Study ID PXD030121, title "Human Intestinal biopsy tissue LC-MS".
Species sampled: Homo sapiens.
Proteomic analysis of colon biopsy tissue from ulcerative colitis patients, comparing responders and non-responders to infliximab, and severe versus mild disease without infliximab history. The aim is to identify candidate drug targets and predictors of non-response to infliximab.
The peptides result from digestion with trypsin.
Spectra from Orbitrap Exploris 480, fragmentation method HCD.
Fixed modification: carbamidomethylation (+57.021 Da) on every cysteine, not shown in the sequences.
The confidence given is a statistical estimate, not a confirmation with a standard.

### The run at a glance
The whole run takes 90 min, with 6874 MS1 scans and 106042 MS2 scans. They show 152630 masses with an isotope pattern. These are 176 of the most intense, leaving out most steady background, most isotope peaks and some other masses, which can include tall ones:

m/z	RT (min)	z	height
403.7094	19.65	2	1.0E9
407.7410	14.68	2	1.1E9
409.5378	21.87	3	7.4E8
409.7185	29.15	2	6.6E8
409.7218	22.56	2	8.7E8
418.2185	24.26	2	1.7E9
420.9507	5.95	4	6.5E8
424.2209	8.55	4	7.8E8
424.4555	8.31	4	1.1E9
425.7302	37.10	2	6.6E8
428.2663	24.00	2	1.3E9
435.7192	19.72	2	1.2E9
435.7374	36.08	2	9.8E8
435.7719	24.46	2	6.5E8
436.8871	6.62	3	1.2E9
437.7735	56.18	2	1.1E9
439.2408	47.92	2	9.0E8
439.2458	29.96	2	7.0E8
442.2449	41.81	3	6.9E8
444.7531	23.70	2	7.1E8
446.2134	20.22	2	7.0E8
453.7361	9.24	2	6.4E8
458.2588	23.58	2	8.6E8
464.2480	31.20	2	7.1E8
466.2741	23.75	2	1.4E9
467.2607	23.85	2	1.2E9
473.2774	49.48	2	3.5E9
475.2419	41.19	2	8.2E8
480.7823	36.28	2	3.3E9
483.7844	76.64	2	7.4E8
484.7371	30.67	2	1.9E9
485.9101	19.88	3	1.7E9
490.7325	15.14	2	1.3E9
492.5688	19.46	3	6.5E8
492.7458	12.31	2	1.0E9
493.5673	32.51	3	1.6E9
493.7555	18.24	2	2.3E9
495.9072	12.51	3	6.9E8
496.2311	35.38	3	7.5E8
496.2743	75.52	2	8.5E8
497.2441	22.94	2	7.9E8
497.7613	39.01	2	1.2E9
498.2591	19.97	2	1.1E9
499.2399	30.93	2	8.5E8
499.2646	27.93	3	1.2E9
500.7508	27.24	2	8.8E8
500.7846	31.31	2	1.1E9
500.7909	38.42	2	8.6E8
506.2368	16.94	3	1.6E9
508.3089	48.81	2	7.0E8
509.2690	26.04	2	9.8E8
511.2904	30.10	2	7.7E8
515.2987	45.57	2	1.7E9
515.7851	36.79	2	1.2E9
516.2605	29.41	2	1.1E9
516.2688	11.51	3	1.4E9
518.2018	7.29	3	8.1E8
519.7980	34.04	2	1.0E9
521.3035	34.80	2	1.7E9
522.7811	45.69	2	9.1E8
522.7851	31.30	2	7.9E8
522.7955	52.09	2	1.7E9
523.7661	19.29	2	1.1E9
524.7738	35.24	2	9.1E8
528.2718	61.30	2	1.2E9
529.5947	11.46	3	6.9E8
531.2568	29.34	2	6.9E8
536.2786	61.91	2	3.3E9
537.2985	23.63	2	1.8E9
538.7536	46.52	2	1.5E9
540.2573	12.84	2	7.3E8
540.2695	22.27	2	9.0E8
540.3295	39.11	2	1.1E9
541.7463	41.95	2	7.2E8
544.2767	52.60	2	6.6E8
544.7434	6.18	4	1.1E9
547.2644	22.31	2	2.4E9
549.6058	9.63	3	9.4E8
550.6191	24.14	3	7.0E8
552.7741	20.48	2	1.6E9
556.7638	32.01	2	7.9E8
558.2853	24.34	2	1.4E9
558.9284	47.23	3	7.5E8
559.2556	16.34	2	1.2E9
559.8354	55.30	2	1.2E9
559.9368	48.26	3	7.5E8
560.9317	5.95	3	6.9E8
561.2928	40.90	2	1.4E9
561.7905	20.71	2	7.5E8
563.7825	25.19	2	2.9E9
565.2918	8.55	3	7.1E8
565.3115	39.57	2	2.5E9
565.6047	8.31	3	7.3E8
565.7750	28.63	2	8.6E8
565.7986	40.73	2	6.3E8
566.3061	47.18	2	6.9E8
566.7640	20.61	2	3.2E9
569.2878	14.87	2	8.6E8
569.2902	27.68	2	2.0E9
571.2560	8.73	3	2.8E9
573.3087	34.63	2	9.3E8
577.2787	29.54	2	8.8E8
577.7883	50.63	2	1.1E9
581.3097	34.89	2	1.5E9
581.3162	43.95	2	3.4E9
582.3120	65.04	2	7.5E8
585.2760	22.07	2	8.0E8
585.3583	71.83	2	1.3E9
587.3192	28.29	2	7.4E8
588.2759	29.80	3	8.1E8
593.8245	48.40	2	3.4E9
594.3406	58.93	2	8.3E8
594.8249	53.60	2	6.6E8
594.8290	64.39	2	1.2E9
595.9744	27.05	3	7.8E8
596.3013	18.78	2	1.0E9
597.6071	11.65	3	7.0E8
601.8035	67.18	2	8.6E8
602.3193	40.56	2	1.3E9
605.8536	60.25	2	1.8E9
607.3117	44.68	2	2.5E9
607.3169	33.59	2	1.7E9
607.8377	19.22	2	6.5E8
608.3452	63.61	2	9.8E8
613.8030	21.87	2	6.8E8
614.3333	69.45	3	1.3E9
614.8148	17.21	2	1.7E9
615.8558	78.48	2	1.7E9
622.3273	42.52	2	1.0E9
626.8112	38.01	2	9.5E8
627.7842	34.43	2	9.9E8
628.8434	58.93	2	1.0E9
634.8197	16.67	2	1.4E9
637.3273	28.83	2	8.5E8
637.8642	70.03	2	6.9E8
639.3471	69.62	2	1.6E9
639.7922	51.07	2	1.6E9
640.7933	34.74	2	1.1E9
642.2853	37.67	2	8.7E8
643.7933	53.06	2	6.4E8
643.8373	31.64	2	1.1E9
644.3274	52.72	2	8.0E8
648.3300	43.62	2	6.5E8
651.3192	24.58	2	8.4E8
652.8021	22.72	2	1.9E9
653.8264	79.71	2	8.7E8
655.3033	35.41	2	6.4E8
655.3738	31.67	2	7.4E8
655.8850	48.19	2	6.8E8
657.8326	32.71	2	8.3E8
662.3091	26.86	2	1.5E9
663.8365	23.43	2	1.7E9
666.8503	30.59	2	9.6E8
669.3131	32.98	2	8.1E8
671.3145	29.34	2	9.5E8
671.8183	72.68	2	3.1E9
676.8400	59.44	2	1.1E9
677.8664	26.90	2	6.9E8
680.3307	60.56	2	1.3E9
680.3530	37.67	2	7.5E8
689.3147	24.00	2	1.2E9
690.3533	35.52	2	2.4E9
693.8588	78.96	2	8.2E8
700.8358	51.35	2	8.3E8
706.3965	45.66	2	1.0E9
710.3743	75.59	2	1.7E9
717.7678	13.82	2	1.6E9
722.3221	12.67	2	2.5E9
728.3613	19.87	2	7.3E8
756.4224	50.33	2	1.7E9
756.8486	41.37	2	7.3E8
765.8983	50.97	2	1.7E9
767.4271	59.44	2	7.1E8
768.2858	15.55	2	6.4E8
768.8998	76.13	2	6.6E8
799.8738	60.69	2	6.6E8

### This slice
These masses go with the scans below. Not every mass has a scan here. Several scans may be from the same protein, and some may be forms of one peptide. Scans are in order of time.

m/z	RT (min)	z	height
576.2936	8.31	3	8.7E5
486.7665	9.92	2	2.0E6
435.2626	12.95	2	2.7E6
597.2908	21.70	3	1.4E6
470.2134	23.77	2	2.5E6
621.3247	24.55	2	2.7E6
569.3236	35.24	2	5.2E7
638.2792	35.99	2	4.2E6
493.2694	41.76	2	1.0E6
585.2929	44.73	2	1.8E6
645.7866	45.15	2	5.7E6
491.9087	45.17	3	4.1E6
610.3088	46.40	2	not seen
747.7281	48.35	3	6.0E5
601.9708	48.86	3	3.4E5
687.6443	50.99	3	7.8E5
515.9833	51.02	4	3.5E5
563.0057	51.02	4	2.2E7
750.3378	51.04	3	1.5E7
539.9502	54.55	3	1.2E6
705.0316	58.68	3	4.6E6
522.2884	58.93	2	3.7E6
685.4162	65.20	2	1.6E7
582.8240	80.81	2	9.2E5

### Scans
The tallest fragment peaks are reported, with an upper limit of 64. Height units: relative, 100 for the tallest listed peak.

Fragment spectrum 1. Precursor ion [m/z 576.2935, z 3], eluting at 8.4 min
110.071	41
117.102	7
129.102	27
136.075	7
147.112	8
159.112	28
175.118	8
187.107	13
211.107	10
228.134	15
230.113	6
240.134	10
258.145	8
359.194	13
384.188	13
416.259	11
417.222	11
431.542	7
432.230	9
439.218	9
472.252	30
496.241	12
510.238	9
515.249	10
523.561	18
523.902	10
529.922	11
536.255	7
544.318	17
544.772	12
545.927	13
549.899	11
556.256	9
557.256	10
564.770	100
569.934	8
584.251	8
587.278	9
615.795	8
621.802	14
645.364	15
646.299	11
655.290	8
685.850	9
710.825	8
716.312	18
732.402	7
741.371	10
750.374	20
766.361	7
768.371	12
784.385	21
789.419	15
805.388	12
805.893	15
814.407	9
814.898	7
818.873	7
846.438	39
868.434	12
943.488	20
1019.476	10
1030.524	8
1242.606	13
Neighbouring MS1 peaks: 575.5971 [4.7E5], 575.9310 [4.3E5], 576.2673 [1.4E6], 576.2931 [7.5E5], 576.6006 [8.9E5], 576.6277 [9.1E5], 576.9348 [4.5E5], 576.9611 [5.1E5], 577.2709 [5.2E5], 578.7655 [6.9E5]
Fragment ions:
  175.118 y1 +R
  416.259 y3 +IQ
  544.318 y4 +Q
  645.364 y5 +T
  732.402 y6 +S
  789.419 y7 +G
  846.438 y8 +G
  943.488 y9 +P
  472.252 y9++
  1030.524 y10 +S
  1242.606 y12 +PD
  621.802 y12++
  685.850 y13++ +K
  750.374 y14++ +E
  814.407 y15++ +Q
  228.134 b2 +VQ
  784.385 b7
  564.770 y11-NH3++
  741.371 y14-H2O++
  805.388 y15-H2O++
  805.893 y15-NH3++
  211.107 b2-NH3
  766.361 b7-H2O
  384.188 b7-NH3++
  768.371 b15-NH3++
  230.113 TQ internal
  240.134 EK-H2O internal
  258.145 EK internal
Possible sequences:
#1 VQEKPDSPGGSTQIQR | firm, 99%
Protein: Unconventional myosin-IXb (MYO9B, Q13459)

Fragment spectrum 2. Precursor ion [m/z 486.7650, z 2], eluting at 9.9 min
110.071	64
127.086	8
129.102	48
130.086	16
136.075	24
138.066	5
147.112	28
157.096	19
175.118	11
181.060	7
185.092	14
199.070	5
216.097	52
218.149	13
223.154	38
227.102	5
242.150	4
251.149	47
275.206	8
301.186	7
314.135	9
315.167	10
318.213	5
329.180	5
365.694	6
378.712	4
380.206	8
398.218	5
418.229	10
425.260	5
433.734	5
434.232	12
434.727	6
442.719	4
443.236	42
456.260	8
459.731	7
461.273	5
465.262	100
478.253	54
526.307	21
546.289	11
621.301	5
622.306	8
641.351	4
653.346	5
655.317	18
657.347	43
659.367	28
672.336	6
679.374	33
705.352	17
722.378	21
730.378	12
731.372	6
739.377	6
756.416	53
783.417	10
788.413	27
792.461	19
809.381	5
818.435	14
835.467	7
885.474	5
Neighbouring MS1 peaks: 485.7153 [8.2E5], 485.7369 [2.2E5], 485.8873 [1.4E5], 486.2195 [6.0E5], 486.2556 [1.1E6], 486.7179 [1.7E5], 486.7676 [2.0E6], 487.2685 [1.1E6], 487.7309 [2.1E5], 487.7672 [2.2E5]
Fragment ions:
  147.112 y1 +K
  318.213 y2 +K(carb)
  722.378 y5 +FQE
  835.467 y6 +L
  251.149 b2 +HL
  398.218 b3 +F
  655.317 b5 +QE
  129.102 y1-H2O
  130.086 y1-NH3
  301.186 y2-NH3
  705.352 y5-NH3
  818.435 y6-NH3
  380.206 b3-H2O
  223.154 a2
  478.253 p-NH3++
  110.071 imm. H
Possible sequences:
#1 HLFQEK(carb)K | good, 90%
Protein: 3-mercaptopyruvate sulfurtransferase (MPST, P25325)

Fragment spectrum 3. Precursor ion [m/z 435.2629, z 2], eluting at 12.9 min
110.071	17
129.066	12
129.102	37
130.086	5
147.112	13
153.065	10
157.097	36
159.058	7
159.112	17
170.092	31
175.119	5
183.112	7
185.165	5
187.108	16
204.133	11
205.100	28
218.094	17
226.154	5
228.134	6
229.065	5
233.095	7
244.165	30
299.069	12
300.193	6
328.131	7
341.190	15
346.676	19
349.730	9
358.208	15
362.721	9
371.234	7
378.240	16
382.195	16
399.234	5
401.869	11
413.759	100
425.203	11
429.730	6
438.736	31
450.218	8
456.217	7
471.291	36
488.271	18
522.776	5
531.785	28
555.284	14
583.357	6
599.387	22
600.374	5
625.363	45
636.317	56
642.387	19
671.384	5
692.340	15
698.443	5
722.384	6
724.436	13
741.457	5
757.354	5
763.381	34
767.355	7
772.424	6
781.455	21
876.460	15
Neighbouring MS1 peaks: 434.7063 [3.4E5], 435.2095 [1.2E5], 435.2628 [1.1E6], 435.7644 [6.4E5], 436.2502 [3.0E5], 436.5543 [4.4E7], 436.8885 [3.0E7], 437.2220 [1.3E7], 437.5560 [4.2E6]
Fragment ions:
  147.112 y1 +K
  244.165 y2 +P
  358.208 y3 +N
  471.291 y4 +I
  642.387 y5 +K(carb)
  741.457 y6 +V
  371.234 y6++
  129.066 b2 +AG
  228.134 b3 +V
  399.234 b4 +K(carb)
  129.102 y1-H2O
  130.086 y1-NH3
  226.154 y2-H2O
  625.363 y5-NH3
  724.436 y6-NH3
  362.721 y6-NH3++
  781.455 y7-NH3
Possible sequences:
#1 AGVK(carb)INPK | good, 90%
Protein: Glutamate dehydrogenase 1, mitochondrial (GLUD1, P00367) (or a close relative)

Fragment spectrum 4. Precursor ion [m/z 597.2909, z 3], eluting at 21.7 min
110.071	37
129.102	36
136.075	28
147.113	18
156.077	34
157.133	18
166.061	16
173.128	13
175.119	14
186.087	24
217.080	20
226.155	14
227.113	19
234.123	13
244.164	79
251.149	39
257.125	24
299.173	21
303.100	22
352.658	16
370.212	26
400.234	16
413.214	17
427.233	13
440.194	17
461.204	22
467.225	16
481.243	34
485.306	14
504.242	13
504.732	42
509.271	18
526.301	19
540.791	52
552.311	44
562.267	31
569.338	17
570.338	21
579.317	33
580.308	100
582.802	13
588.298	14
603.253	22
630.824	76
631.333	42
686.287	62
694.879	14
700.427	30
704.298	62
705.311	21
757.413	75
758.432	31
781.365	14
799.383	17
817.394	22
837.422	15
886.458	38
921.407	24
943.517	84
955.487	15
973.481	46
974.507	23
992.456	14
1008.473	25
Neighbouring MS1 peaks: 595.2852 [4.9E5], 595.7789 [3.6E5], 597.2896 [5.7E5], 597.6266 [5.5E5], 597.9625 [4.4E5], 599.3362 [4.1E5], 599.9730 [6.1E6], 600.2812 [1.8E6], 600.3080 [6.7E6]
Fragment ions:
  147.113 y1 +K
  244.164 y2 +P
  485.306 y4 +QL
  757.413 y7 +GSQ
  886.458 y8 +E
  973.481 y9 +S
  440.194 b4
  603.253 b5 +Y
  704.298 b6 +T
  352.658 b6++
  817.394 b7 +L
  129.102 y1-H2O
  226.155 y2-H2O
  370.212 y7-H2O++
  955.487 y9-H2O
  686.287 b6-H2O
  799.383 b7-H2O
  110.071 imm. H
  136.075 imm. Y
Possible sequences:
#1 HSQSYTLSEGSQQLPK | firm, 99%
Protein: Isoform B of Annexin A13 (ANXA13, P27216-2)

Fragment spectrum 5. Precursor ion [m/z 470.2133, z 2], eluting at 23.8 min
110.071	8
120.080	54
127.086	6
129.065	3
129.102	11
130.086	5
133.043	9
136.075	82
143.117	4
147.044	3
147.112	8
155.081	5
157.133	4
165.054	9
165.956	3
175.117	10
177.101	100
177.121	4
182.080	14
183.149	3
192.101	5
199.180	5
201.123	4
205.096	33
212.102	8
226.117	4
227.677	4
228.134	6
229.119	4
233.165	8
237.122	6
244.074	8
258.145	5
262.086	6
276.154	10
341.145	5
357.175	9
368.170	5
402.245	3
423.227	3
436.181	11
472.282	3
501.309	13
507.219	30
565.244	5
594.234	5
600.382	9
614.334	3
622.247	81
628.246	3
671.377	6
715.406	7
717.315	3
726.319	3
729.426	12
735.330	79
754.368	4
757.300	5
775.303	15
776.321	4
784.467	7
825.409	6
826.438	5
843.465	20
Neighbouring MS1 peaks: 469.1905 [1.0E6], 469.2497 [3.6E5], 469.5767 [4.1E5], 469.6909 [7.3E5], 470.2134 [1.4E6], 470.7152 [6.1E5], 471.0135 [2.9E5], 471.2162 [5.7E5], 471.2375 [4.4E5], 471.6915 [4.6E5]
Fragment ions:
  147.112 y1 +K
  276.154 y2 +E
  436.181 y3 +C
  507.219 y4 +A
  622.247 y5 +D
  735.330 y6 +L
  368.170 y6++
  205.096 b2 +GF
  129.102 y1-H2O
  130.086 y1-NH3
  258.145 y2-H2O
  717.315 y6-H2O
  775.303 b7-H2O
  177.101 a2
  201.123 LD-CO internal
  229.119 LD internal
  120.080 imm. F
  133.043 imm. C(cam)
Possible sequences:
#1 GFLDACEK | firm, 99%
Protein: Elongation factor G, mitochondrial (GFM1, Q96RP9)

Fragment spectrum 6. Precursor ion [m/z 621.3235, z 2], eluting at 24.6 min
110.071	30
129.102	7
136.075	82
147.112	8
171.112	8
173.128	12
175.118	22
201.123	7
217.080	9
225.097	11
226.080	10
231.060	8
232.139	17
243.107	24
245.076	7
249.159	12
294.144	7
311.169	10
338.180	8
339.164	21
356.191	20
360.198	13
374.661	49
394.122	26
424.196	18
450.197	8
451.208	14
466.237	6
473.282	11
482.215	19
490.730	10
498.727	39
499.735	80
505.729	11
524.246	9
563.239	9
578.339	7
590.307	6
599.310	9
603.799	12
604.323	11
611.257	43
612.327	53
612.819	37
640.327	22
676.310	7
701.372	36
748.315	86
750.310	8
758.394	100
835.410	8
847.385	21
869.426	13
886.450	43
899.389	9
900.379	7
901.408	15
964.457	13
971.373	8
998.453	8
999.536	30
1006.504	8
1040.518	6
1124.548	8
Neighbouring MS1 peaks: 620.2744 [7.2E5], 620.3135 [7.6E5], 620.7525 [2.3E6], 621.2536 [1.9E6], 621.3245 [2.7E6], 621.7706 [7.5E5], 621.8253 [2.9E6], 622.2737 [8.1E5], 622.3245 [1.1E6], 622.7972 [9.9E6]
Fragment ions:
  175.118 y1 +R
  232.139 y2 +G
  360.198 y3 +Q
  473.282 y4 +L
  604.323 y5 +M
  701.372 y6 +P
  758.394 y7 +G
  886.450 y8 +Q
  999.536 y9 +L
  243.107 b2 +QN
  356.191 b3 +L
  869.426 y8-NH3
  225.097 b2-H2O
  226.080 b2-NH3
  338.180 b3-H2O
  339.164 b3-NH3
  466.237 b4-H2O
  524.246 b5-NH3
Possible sequences:
#1 QNLQGPMLQGR | firm, 99%
Protein: Integrin alpha-L (ITGAL, P20701)

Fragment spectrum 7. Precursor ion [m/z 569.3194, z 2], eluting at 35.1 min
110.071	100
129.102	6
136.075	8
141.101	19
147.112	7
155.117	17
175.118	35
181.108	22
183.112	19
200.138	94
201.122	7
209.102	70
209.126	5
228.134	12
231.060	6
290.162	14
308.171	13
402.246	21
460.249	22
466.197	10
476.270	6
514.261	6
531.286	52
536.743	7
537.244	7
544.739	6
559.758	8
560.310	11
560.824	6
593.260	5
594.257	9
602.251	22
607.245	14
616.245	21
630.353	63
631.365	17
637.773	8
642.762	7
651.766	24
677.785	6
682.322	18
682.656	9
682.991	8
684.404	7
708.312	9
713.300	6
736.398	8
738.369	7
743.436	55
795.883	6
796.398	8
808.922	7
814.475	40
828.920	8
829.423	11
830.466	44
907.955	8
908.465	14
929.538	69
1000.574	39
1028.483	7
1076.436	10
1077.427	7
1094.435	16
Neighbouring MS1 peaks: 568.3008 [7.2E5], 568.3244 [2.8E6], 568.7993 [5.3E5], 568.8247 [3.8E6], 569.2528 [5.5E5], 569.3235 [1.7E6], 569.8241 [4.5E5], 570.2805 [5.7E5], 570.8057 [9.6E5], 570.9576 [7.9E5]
Fragment ions:
  175.118 y1 +R
  402.246 y4 +GGL
  630.353 y6 +LD
  743.436 y7 +L
  830.466 y8 +S
  929.538 y9 +V
  1000.574 y10 +A
  209.102 b2 +HA
  308.171 b3 +V
  736.398 b7
  290.162 b3-H2O
  181.108 a2
  560.310 p-H2O++
  183.112 SL-H2O internal
  201.122 SL internal
  228.134 GGL internal
  110.071 imm. H
Possible sequences:
#1 HAVSLLDGGLR | firm, 99%
Protein: 3-mercaptopyruvate sulfurtransferase (MPST, P25325)

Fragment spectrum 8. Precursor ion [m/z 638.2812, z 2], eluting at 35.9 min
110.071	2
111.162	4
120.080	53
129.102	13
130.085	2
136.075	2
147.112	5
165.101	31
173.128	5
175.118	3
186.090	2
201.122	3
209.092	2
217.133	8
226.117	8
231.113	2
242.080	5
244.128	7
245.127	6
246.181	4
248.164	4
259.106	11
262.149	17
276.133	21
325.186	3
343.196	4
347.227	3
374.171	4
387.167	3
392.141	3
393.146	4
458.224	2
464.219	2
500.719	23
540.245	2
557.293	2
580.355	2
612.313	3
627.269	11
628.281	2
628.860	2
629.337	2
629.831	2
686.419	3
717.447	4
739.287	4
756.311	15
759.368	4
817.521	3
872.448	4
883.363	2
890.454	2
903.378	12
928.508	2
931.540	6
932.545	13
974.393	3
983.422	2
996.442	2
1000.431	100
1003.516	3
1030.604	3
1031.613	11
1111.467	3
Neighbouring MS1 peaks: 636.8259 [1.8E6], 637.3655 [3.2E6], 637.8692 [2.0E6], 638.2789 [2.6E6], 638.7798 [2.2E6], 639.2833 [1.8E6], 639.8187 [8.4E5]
Fragment ions:
  175.118 y1 +R
  262.149 y2 +S
  627.269 y5 +SYD
  756.311 y6 +E
  903.378 y7 +F
  1000.431 y8 +P
  500.719 y8++
  276.133 b2 +FQ
  739.287 y6-NH3
  1111.467 y9-NH3
  259.106 b2-NH3
  217.133 PF-CO internal
  226.117 QP internal
  245.127 PF internal
  374.171 PFE internal
  120.080 imm. F
  136.075 imm. Y
Possible sequences:
#1 FQPFESYDSR | firm, 99%
Protein: A-kinase anchor protein 8 (AKAP8, O43823)

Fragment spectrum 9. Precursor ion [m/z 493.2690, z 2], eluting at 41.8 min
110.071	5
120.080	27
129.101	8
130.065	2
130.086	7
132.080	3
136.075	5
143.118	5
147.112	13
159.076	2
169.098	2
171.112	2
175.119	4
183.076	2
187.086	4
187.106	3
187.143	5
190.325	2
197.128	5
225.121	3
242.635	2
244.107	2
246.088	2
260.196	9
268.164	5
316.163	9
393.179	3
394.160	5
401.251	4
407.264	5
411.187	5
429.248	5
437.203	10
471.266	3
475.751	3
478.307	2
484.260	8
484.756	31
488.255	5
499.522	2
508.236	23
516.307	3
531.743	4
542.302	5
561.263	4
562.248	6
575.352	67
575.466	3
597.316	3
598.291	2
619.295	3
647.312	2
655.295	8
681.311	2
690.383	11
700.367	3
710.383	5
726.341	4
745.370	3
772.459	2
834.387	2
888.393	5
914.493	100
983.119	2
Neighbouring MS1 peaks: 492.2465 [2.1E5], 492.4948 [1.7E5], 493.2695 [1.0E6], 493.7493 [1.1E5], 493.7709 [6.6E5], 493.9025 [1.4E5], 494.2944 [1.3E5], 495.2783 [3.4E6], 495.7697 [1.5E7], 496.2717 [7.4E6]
Fragment ions:
  147.112 y1 +K
  260.196 y2 +I
  407.264 y3 +F
  478.307 y4 +A
  575.352 y5 +P
  690.383 y6 +D
  914.493 y8 +Q(-nh3)L
  183.076 b2 +AQ(-nh3)
  411.187 b4 +LD
  508.236 b5 +P
  726.341 b7 +AF
  129.101 y1-H2O
  130.086 y1-NH3
  393.179 b4-H2O
  394.160 b4-NH3
  561.263 b6-H2O
  562.248 b6-NH3
  268.164 a3
  484.260 p-H2O++
  484.756 p-NH3++
  169.098 PA internal
  197.128 Q(-nh3)L-CO internal
  225.121 Q(-nh3)L internal
  316.163 PAF internal
  429.248 PAFI internal
  437.203 Q(-nh3)LDP internal
  120.080 imm. F
Possible sequences:
#1 AQ(-nh3)LDPAFIK | fair, 70%
Protein: 3-mercaptopyruvate sulfurtransferase (MPST, P25325), if the peptide is right

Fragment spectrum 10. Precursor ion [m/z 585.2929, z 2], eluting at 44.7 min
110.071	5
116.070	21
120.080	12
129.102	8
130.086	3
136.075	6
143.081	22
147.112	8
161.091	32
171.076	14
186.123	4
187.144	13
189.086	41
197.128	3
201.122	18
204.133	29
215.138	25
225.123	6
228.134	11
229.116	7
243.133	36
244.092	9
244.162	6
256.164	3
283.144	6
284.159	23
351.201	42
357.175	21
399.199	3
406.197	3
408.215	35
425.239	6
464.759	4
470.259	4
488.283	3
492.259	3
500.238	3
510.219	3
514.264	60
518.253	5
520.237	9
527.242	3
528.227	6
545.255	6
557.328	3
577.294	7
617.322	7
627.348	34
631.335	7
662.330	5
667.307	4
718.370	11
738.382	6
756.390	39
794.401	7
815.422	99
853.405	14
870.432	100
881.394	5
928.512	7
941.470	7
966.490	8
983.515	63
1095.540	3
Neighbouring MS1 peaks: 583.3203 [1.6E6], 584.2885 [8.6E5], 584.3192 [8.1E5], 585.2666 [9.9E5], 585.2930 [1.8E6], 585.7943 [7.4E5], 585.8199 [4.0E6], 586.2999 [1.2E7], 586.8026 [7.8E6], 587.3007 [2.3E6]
Fragment ions:
  147.112 y1 +K
  518.253 y4 +ENQ
  631.335 y5 +I
  794.401 y6 +Y
  941.470 y7 +F
  229.116 b2 +DI
  129.102 y1-H2O
  130.086 y1-NH3
  500.238 y4-H2O
  201.122 a2
  120.080 imm. F
  136.075 imm. Y
Possible sequences:
#1 DIFYIENQK | fair, 80%
Protein: Phosphorylated adapter RNA export protein (PHAX, Q9H814), if the peptide is right

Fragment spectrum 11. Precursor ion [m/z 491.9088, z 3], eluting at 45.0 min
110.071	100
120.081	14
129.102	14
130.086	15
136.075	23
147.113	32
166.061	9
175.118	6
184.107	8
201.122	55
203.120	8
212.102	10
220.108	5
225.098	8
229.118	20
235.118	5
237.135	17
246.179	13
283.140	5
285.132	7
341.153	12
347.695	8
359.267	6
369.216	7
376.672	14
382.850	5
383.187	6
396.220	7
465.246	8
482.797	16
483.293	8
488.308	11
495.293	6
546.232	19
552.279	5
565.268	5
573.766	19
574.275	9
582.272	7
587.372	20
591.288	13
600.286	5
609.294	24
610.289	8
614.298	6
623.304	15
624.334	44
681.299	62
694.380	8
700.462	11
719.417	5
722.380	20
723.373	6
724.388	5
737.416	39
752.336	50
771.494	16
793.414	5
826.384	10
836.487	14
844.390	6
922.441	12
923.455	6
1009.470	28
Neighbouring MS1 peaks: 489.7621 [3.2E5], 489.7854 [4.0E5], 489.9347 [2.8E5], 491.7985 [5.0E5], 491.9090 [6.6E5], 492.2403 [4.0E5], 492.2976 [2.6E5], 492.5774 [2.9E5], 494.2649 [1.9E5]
Fragment ions:
  175.118 y1 +R
  681.299 y5
  341.153 y5++
  752.336 y6 +A
  376.672 y6++
  922.441 y8 +GL
  1009.470 y9 +S
  573.766 y10++ +H
  382.850 y10+++
  623.304 y11++ +V
  229.118 b2 +DI
  465.246 b4 +VH
  552.279 b5 +S
  609.294 b6 +G
  722.380 b7 +L
  793.414 b8 +A
  614.298 y11-H2O++
  591.288 b6-H2O
  201.122 a2
  694.380 a7
  225.098 HS internal
  237.135 VH internal
  110.071 imm. H
  136.075 imm. Y
  383.187 y10+++ iso1
Possible sequences:
#1 DIVHSGLAYT(-h2o)MER | tentative, 60%
#2 DIVHSGLAYTME(-h2o)R | speculative, 30%
Protein: Glutamate dehydrogenase 1, mitochondrial (GLUD1, P00367)

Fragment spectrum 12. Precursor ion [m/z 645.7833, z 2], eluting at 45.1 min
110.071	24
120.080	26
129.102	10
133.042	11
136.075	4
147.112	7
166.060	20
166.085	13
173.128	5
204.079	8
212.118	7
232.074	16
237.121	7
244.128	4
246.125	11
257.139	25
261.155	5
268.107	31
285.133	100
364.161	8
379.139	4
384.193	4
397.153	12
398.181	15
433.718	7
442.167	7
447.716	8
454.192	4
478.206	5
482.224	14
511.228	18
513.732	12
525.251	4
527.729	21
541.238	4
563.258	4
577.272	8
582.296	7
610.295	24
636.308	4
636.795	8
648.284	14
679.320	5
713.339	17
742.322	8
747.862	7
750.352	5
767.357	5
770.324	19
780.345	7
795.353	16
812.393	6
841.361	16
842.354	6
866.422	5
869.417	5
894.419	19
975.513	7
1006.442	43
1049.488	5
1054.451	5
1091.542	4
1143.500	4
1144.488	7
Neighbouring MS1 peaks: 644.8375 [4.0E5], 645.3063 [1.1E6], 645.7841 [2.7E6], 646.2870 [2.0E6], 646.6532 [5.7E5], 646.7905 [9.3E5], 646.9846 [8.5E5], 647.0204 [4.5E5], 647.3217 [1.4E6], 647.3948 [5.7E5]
Fragment ions:
  166.085 y1 +F
  237.121 y2 +A
  397.153 y3 +C
  780.345 y6 +HFV
  1006.442 y8 +PE
  1143.500 y9 +H
  285.133 b2 +FH
  511.228 b4 +PE
  648.284 b5 +H
  795.353 b6 +F
  398.181 b6++
  894.419 b7 +V
  447.716 b7++
  1054.451 b8 +C
  527.729 b8++
  379.139 y3-H2O
  257.139 a2
  767.357 a6
  866.422 a7
  204.079 CA-CO internal
  232.074 CA internal
  364.161 HPE internal
  610.295 PEHFV internal
  770.324 PEHFVC internal
  110.071 imm. H
  120.080 imm. F
  133.042 imm. C(cam)
Possible sequences:
#1 FHPEHFVCAF | good, 90%
Protein: Paxillin (PXN, P49023) (or a close relative)

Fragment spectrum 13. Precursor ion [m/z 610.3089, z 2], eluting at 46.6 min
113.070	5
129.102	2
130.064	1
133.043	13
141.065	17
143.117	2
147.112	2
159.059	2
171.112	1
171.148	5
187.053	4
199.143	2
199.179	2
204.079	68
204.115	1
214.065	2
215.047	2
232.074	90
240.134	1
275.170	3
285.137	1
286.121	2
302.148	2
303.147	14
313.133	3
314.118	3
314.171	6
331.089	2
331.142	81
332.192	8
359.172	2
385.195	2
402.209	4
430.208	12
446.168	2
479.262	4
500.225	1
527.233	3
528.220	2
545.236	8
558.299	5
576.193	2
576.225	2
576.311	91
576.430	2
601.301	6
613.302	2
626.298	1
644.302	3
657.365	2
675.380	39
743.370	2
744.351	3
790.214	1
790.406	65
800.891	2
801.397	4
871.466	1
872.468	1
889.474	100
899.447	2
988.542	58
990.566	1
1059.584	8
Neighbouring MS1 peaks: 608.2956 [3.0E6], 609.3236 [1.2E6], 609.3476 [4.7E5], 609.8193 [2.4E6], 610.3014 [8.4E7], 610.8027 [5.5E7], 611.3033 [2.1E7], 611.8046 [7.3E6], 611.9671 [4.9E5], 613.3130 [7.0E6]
Fragment ions:
  147.112 y1 +K
  275.170 y3 +GA
  332.192 y4 +G
  479.262 y5 +F
  576.311 y6 +P
  675.380 y7 +V
  790.406 y8 +D
  889.474 y9 +V
  988.542 y10 +V
  1059.584 y11 +A
  232.074 b2 +CA
  331.142 b3 +V
  430.208 b4 +V
  545.236 b5 +D
  644.302 b6 +V
  129.102 y1-H2O
  871.466 y9-H2O
  214.065 b2-H2O
  313.133 b3-H2O
  626.298 b6-H2O
  133.043 a1
  204.079 a2
  303.147 a3
  601.301 p-H2O++
  143.117 AV-CO internal
  171.112 AV internal
  171.148 VV-CO internal
  199.143 VV internal
  302.148 PFG internal
  314.171 VVD internal
  359.172 PFGG internal
  872.468 y9-H2O iso1
Possible sequences:
#1 CAVVDVPFGGAK | firm, 99%
Protein: Glutamate dehydrogenase 1, mitochondrial (GLUD1, P00367) (or a close relative)

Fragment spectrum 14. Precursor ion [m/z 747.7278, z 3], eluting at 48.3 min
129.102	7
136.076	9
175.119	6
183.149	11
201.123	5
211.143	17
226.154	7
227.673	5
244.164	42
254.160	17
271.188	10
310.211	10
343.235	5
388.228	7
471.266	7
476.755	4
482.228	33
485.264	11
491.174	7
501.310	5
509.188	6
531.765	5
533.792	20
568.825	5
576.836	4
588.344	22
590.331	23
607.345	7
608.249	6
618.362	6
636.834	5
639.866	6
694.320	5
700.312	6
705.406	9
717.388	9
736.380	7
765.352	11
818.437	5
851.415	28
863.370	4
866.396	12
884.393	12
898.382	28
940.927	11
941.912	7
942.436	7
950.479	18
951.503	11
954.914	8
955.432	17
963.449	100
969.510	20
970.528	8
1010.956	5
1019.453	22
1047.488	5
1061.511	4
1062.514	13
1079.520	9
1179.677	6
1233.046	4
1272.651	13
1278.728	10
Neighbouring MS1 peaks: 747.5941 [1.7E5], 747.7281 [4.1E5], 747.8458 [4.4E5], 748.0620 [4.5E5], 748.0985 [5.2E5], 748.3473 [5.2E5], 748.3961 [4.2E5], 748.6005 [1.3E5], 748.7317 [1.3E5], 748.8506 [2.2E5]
Fragment ions:
  175.119 y1 +R
  694.320 y5
  765.352 y6 +A
  866.396 y7 +T
  963.449 y8 +P
  482.228 y8++
  1062.514 y9 +V
  531.765 y9++
  1272.651 y11 +PI
  636.834 y11++
  969.510 b9
  485.264 b9++
  533.792 b10++ +P
  1179.677 b11 +I
  590.331 b11++
  1278.728 b12 +V
  639.866 b12++
  951.503 b9-H2O
  476.755 b9-NH3++
  183.149 IP-CO internal
  211.143 IP internal
  310.211 PIV internal
Possible sequences:
#1 KFGK(carb)HGGTIPIVPTAEFQDR | speculative, 30%
#2 K(carb)FGKHGGTIPIVPTAEFQDR | speculative, 5%
Protein: Glutamate dehydrogenase 1, mitochondrial (GLUD1, P00367), if the peptide is right

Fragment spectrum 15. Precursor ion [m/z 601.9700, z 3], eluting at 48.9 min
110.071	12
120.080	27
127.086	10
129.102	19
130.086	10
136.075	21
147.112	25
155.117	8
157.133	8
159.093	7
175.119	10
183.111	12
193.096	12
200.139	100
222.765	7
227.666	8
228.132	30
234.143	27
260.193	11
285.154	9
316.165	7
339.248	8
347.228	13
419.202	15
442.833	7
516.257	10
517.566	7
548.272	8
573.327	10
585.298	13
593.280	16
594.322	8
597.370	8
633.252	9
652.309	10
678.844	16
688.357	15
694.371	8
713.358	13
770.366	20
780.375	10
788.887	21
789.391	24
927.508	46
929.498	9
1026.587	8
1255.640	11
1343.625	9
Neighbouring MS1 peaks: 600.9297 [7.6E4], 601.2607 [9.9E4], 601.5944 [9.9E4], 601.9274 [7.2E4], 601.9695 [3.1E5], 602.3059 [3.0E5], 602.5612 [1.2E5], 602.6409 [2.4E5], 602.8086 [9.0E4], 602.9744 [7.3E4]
Fragment ions:
  147.112 y1 +K
  234.143 y2 +S
  347.228 y3 +I
  597.370 y5 +HL
  927.508 y8 +GCI
  1255.640 y11 +DNV
  678.844 y12++ +T
  788.887 y14++ +GY
  228.132 b2 +NI
  285.154 b3 +G
  129.102 y1-H2O
  130.086 y1-NH3
  780.375 y14-NH3++
  200.139 a2
  110.071 imm. H
  136.075 imm. Y
  789.391 y14++ iso1
Possible sequences:
#1 NIGYTDNVGCIHLISK | firm, 99%
Protein: Unconventional myosin-IXb (MYO9B, Q13459)

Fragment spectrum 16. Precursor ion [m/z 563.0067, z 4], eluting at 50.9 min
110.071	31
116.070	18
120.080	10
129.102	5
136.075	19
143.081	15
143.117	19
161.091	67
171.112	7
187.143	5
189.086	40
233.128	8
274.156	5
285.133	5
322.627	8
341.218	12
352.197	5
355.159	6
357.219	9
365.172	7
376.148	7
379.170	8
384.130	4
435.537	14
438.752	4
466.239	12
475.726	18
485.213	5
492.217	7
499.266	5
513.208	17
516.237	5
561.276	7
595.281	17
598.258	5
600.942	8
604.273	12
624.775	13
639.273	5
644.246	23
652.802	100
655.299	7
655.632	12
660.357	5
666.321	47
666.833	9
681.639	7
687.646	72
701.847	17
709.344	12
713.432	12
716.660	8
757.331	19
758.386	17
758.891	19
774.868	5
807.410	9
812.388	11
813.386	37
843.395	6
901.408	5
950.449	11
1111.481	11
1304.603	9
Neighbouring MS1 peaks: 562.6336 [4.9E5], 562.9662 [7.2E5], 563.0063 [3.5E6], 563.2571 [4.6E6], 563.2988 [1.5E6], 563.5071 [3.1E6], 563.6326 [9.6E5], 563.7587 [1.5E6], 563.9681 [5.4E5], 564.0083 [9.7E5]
Fragment ions:
  466.239 y4
  595.281 y5 +E
  666.321 y6 +A
  813.386 y7 +F
  950.449 y8 +H
  475.726 y8++
  604.273 y11++ +GAE
  1304.603 y12 +P
  652.802 y12++
  435.537 y12+++
  709.344 y13++ +L
  774.868 y14++ +M
  843.395 y15++ +H
  600.942 y16+++ +D
  655.299 y17+++ +Y
  687.646 y18+++ +P
  716.660 y19+++ +S
  189.086 b2 +TS
  161.091 a2
  285.133 HF internal
  355.159 PGAE internal
  376.148 PYD internal
  384.130 DHM internal
  485.213 AEHF internal
  492.217 PGAEH internal
  513.208 PYDH internal
  644.246 PYDHM internal
  757.331 PYDHML internal
  110.071 imm. H
  120.080 imm. F
  136.075 imm. Y
  655.632 y17+++ iso1
Possible sequences:
#1 TSPYDHMLPGAEHFAEYAGR | firm, 99%
Protein: 3-mercaptopyruvate sulfurtransferase (MPST, P25325)

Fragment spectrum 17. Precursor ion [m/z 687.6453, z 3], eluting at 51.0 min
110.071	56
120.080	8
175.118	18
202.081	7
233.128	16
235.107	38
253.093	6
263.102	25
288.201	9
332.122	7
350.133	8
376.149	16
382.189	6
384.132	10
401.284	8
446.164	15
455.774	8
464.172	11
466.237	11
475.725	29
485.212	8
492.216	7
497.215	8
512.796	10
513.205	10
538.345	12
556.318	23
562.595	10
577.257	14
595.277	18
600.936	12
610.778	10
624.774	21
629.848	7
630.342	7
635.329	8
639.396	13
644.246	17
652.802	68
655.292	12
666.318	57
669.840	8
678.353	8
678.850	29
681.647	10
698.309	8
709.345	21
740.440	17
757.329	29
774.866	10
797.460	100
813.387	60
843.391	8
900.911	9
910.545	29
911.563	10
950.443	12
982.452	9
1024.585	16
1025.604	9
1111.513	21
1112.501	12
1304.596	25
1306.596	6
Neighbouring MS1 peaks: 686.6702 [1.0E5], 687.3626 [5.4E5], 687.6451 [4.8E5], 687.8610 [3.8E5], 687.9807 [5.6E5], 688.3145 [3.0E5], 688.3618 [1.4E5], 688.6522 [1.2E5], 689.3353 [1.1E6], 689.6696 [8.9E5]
Relative to scan 16, this peptide measures about 188.08 Da lighter. Shared peaks include that scan's y8++, y12, y12++, y13++, y14++, y15++, y16+++ and y17+++.
Fragment ions:
  175.118 y1 +R
  466.237 y4 +YAG
  595.277 y5 +E
  666.318 y6 +A
  813.387 y7 +F
  950.443 y8 +H
  475.725 y8++
  1304.596 y12
  652.802 y12++
  709.345 y13++ +L
  774.866 y14++ +M
  843.391 y15++ +H
  562.595 y15+++
  900.911 y16++ +D
  600.936 y16+++
  655.292 y17+++ +Y
  376.149 b3 +PYD
  513.205 b4 +H
  644.246 b5 +M
  757.329 b6 +L
  982.452 b9 +PGA
  624.774 b11++ +EH
  698.309 b12++ +F
  233.128 a2
  485.212 a4
  681.647 p-H2O+++
  235.107 YA internal
  253.093 DH internal
  382.189 HML internal
  384.132 DHM internal
  492.216 PGAEH internal
  497.215 DHML internal
  110.071 imm. H
  120.080 imm. F
Possible sequences:
#1 PYDHMLPGAEHFAEYAGR | firm, 99%
Protein: 3-mercaptopyruvate sulfurtransferase (MPST, P25325)

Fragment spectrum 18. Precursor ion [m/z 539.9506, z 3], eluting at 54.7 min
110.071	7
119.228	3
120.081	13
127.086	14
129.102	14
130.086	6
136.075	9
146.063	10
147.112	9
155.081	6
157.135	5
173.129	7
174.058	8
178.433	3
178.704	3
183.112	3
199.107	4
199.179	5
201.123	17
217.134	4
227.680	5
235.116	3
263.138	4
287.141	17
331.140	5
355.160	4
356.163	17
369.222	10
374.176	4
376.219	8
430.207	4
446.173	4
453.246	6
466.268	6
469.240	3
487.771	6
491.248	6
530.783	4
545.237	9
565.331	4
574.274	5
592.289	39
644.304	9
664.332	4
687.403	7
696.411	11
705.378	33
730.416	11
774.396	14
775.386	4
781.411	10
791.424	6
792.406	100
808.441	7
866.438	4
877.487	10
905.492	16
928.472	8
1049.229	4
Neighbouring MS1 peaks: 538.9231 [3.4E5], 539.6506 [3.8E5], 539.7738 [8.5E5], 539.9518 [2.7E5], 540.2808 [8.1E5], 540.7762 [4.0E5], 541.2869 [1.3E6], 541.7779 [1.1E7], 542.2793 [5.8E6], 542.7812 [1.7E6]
Fragment ions:
  147.112 y1 +K
  730.416 y8
  877.487 y9 +F
  487.771 y10++ +P
  331.140 b3 +CAV
  430.207 b4 +V
  545.237 b5 +D
  644.304 b6 +V
  129.102 y1-H2O
  130.086 y1-NH3
  120.081 imm. F
Possible sequences:
#1 CAVVDVPFGGAK(carb)AGVK | tentative, 40%
Protein: Glutamate dehydrogenase 1, mitochondrial (GLUD1, P00367) (or a close relative), if the peptide is right

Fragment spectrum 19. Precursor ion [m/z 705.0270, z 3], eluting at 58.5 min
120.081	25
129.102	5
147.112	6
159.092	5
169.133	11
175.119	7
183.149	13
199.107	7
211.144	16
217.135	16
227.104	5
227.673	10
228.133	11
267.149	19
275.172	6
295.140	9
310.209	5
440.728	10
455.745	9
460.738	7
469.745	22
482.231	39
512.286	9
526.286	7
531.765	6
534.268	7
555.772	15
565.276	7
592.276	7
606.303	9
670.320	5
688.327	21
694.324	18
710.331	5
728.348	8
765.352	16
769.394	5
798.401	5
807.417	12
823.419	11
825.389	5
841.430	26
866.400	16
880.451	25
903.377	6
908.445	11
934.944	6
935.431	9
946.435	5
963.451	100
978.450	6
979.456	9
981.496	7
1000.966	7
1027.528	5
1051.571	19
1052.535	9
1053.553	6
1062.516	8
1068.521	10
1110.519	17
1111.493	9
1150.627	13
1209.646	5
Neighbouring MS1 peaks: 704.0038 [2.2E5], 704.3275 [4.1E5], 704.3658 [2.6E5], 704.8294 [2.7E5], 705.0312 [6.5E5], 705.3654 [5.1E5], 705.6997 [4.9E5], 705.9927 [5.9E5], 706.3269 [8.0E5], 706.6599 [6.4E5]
Fragment ions:
  175.119 y1 +R
  565.276 y4 +FQD
  694.324 y5 +E
  765.352 y6 +A
  866.400 y7 +T
  963.451 y8 +P
  482.231 y8++
  1062.516 y9 +V
  531.765 y9++
  728.348 b7
  841.430 b8 +I
  469.745 b9++ +P
  1051.571 b10 +I
  526.286 b10++
  1150.627 b11 +V
  946.435 y8-NH3
  710.331 b7-H2O
  823.419 b8-H2O
  460.738 b9-H2O++
  183.149 IP-CO internal
  199.107 PT internal
  211.144 IP internal
  120.081 imm. F
Possible sequences:
#1 FGK(carb)HGGTIPIVPTAEFQDR | fair, 80%
#2 (carb)-FGKHGGTIPIVPTAEFQDR | speculative, 5%
Protein: Glutamate dehydrogenase 1, mitochondrial (GLUD1, P00367)

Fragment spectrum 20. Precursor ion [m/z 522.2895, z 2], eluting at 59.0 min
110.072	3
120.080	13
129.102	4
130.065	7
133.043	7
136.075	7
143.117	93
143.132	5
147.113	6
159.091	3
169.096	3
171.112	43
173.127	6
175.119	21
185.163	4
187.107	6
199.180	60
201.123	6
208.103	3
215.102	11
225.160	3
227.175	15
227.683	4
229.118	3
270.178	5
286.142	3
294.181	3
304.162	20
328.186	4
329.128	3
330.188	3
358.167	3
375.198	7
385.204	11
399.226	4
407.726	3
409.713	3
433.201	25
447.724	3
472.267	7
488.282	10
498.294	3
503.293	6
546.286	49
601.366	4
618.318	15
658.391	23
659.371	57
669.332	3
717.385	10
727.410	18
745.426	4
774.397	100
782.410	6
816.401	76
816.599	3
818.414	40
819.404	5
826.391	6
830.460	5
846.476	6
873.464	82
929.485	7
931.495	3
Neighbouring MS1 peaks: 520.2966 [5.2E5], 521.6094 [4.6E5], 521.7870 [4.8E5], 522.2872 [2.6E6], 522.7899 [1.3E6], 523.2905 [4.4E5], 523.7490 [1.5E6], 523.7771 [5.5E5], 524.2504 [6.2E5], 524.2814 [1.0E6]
Fragment ions:
  175.119 y1 +R
  304.162 y2 +E
  433.201 y3 +E
  546.286 y4 +I
  659.371 y5 +L
  330.188 y5++
  774.397 y6 +D
  873.464 y7 +V
  171.112 b2 +GI
  270.178 b3 +V
  385.204 b4 +D
  498.294 b5 +L
  143.117 a2
  187.107 VD-CO internal
  199.180 LI-CO internal
  201.123 DL-CO internal
  215.102 VD internal
  227.175 LI internal
  229.118 DL internal
  328.186 IVD internal
Possible sequences:
#1 GIVDLIEER | firm, 99%
Protein: Elongation factor G, mitochondrial (GFM1, Q96RP9)

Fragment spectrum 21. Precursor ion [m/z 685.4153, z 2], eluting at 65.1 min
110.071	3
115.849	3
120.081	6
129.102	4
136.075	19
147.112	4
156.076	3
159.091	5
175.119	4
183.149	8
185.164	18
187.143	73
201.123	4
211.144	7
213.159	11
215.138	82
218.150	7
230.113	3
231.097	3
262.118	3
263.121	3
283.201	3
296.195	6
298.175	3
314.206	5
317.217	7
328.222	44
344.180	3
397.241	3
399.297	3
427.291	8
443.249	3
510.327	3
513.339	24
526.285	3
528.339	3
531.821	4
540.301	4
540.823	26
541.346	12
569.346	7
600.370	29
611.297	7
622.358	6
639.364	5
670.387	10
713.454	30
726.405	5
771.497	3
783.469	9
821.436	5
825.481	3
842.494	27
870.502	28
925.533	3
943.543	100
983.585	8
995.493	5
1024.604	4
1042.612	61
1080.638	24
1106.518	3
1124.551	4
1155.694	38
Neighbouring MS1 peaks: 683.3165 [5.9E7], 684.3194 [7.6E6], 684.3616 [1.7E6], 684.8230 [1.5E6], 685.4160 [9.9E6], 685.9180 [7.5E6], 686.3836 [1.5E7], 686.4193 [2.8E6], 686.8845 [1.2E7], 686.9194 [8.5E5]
Fragment ions:
  147.112 y1 +K
  218.150 y2 +A
  317.217 y3 +V
  513.339 y5 +PV
  600.370 y6 +S
  713.454 y7 +L
  842.494 y8 +E
  943.543 y9 +T
  1042.612 y10 +V
  1155.694 y11 +I
  215.138 b2 +TI
  328.222 b3 +I
  427.291 b4 +V
  528.339 b5 +T
  129.102 y1-H2O
  201.123 y2-NH3
  925.533 y9-H2O
  1024.604 y10-H2O
  569.346 y11-H2O++
  510.327 b5-H2O
  639.364 b6-H2O
  187.143 a2
  399.297 a4
  185.164 IV-CO internal
  213.159 IV internal
  231.097 TE internal
  296.195 PVV internal
  298.175 LSP internal
  314.206 IVT internal
  344.180 TEL internal
  397.241 LSPV internal
  443.249 IVTE internal
Possible sequences:
#1 TIIVTELSPVVAK | firm, 99%
Protein: Cell adhesion molecule CEACAM1 (CEACAM1, P13688)

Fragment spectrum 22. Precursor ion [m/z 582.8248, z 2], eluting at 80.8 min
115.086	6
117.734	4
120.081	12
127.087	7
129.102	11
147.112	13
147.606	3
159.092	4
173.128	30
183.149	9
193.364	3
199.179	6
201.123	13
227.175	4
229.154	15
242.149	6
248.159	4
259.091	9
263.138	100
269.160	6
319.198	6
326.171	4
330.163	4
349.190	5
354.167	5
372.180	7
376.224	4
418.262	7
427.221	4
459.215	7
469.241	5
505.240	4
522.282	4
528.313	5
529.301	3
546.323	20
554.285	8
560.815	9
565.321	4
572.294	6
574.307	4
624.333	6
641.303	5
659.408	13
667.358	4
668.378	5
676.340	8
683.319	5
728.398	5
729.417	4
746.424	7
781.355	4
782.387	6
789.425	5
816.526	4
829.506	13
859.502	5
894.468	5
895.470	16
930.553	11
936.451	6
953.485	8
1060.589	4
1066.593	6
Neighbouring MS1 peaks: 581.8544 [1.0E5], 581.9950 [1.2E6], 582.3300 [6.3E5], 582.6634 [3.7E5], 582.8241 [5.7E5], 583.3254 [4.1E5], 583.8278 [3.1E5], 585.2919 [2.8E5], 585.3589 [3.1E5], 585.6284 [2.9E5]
Fragment ions:
  147.112 y1 +K
  248.159 y2 +T
  263.138 b2 +VY
  376.224 b3 +I
  676.340 b5 +WN
  789.425 b6 +L
  129.102 y1-H2O
  574.307 p-NH3++
  159.092 imm. W
Possible sequences:
#1 VYIWNLQTK | firm, 99%
Protein: WD repeat-containing protein 5 (WDR5, P61964) (or a close relative)

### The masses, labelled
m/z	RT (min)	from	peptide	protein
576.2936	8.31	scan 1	VQEKPDSPGGSTQIQR	MYO9B
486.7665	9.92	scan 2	HLFQEK(carb)K	MPST
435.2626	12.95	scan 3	AGVK(carb)INPK	GLUD1 (or a close relative)
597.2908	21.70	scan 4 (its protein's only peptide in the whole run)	HSQSYTLSEGSQQLPK	ANXA13 (rests on one peptide)
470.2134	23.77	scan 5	GFLDACEK	GFM1
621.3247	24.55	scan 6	QNLQGPMLQGR	ITGAL
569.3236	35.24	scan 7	HAVSLLDGGLR	MPST
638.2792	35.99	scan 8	FQPFESYDSR	AKAP8
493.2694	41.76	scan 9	AQ(-nh3)LDPAFIK (uncertain)	MPST, if the peptide is right
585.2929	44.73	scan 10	DIFYIENQK (uncertain)	PHAX, if the peptide is right
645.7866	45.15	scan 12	FHPEHFVCAF	PXN (or a close relative)
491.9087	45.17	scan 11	DIVHSGLAYT(-h2o)MER (site uncertain)	GLUD1
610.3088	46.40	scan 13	CAVVDVPFGGAK	GLUD1 (or a close relative)
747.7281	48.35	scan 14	KFGK(carb)HGGTIPIVPTAEFQDR (only a guess)	GLUD1, if the peptide is right
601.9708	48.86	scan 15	NIGYTDNVGCIHLISK	MYO9B
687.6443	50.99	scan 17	PYDHMLPGAEHFAEYAGR	MPST
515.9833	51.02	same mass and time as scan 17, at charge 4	PYDHMLPGAEHFAEYAGR	MPST
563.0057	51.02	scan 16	TSPYDHMLPGAEHFAEYAGR	MPST
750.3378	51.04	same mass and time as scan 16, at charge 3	TSPYDHMLPGAEHFAEYAGR	MPST
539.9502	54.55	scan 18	CAVVDVPFGGAK(carb)AGVK (only a guess)	GLUD1 (or a close relative), if the peptide is right
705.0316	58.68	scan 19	FGK(carb)HGGTIPIVPTAEFQDR (site uncertain)	GLUD1
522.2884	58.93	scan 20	GIVDLIEER	GFM1
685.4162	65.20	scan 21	TIIVTELSPVVAK	CEACAM1
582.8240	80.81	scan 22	VYIWNLQTK	WDR5 (or a close relative)

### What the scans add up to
- Scans 1 and 15: 2 peptides of Unconventional myosin-IXb (MYO9B, Q13459). These scans cover residues 569-584 and 1284-1299 of its 2157 residues.
- Scans 2, 7, 16 and 17: 4 peptides of 3-mercaptopyruvate sulfurtransferase (MPST, P25325). These scans cover residues 69-88, 123-133 and 231-237 of its 297 residues. Scan 9 may belong here too.
- Scans 3, 11, 13 and 19: 4 peptides of Glutamate dehydrogenase 1, mitochondrial (GLUD1, P00367). These scans cover residues 172-191, 478-496 and 504-516 of its 558 residues. 2 of the peptides could also come from a close relative. Scans 14 and 18 may belong here too.
- Scans 5 and 20: 2 peptides of Elongation factor G, mitochondrial (GFM1, Q96RP9). These scans cover residues 213-221 and 589-596 of its 751 residues.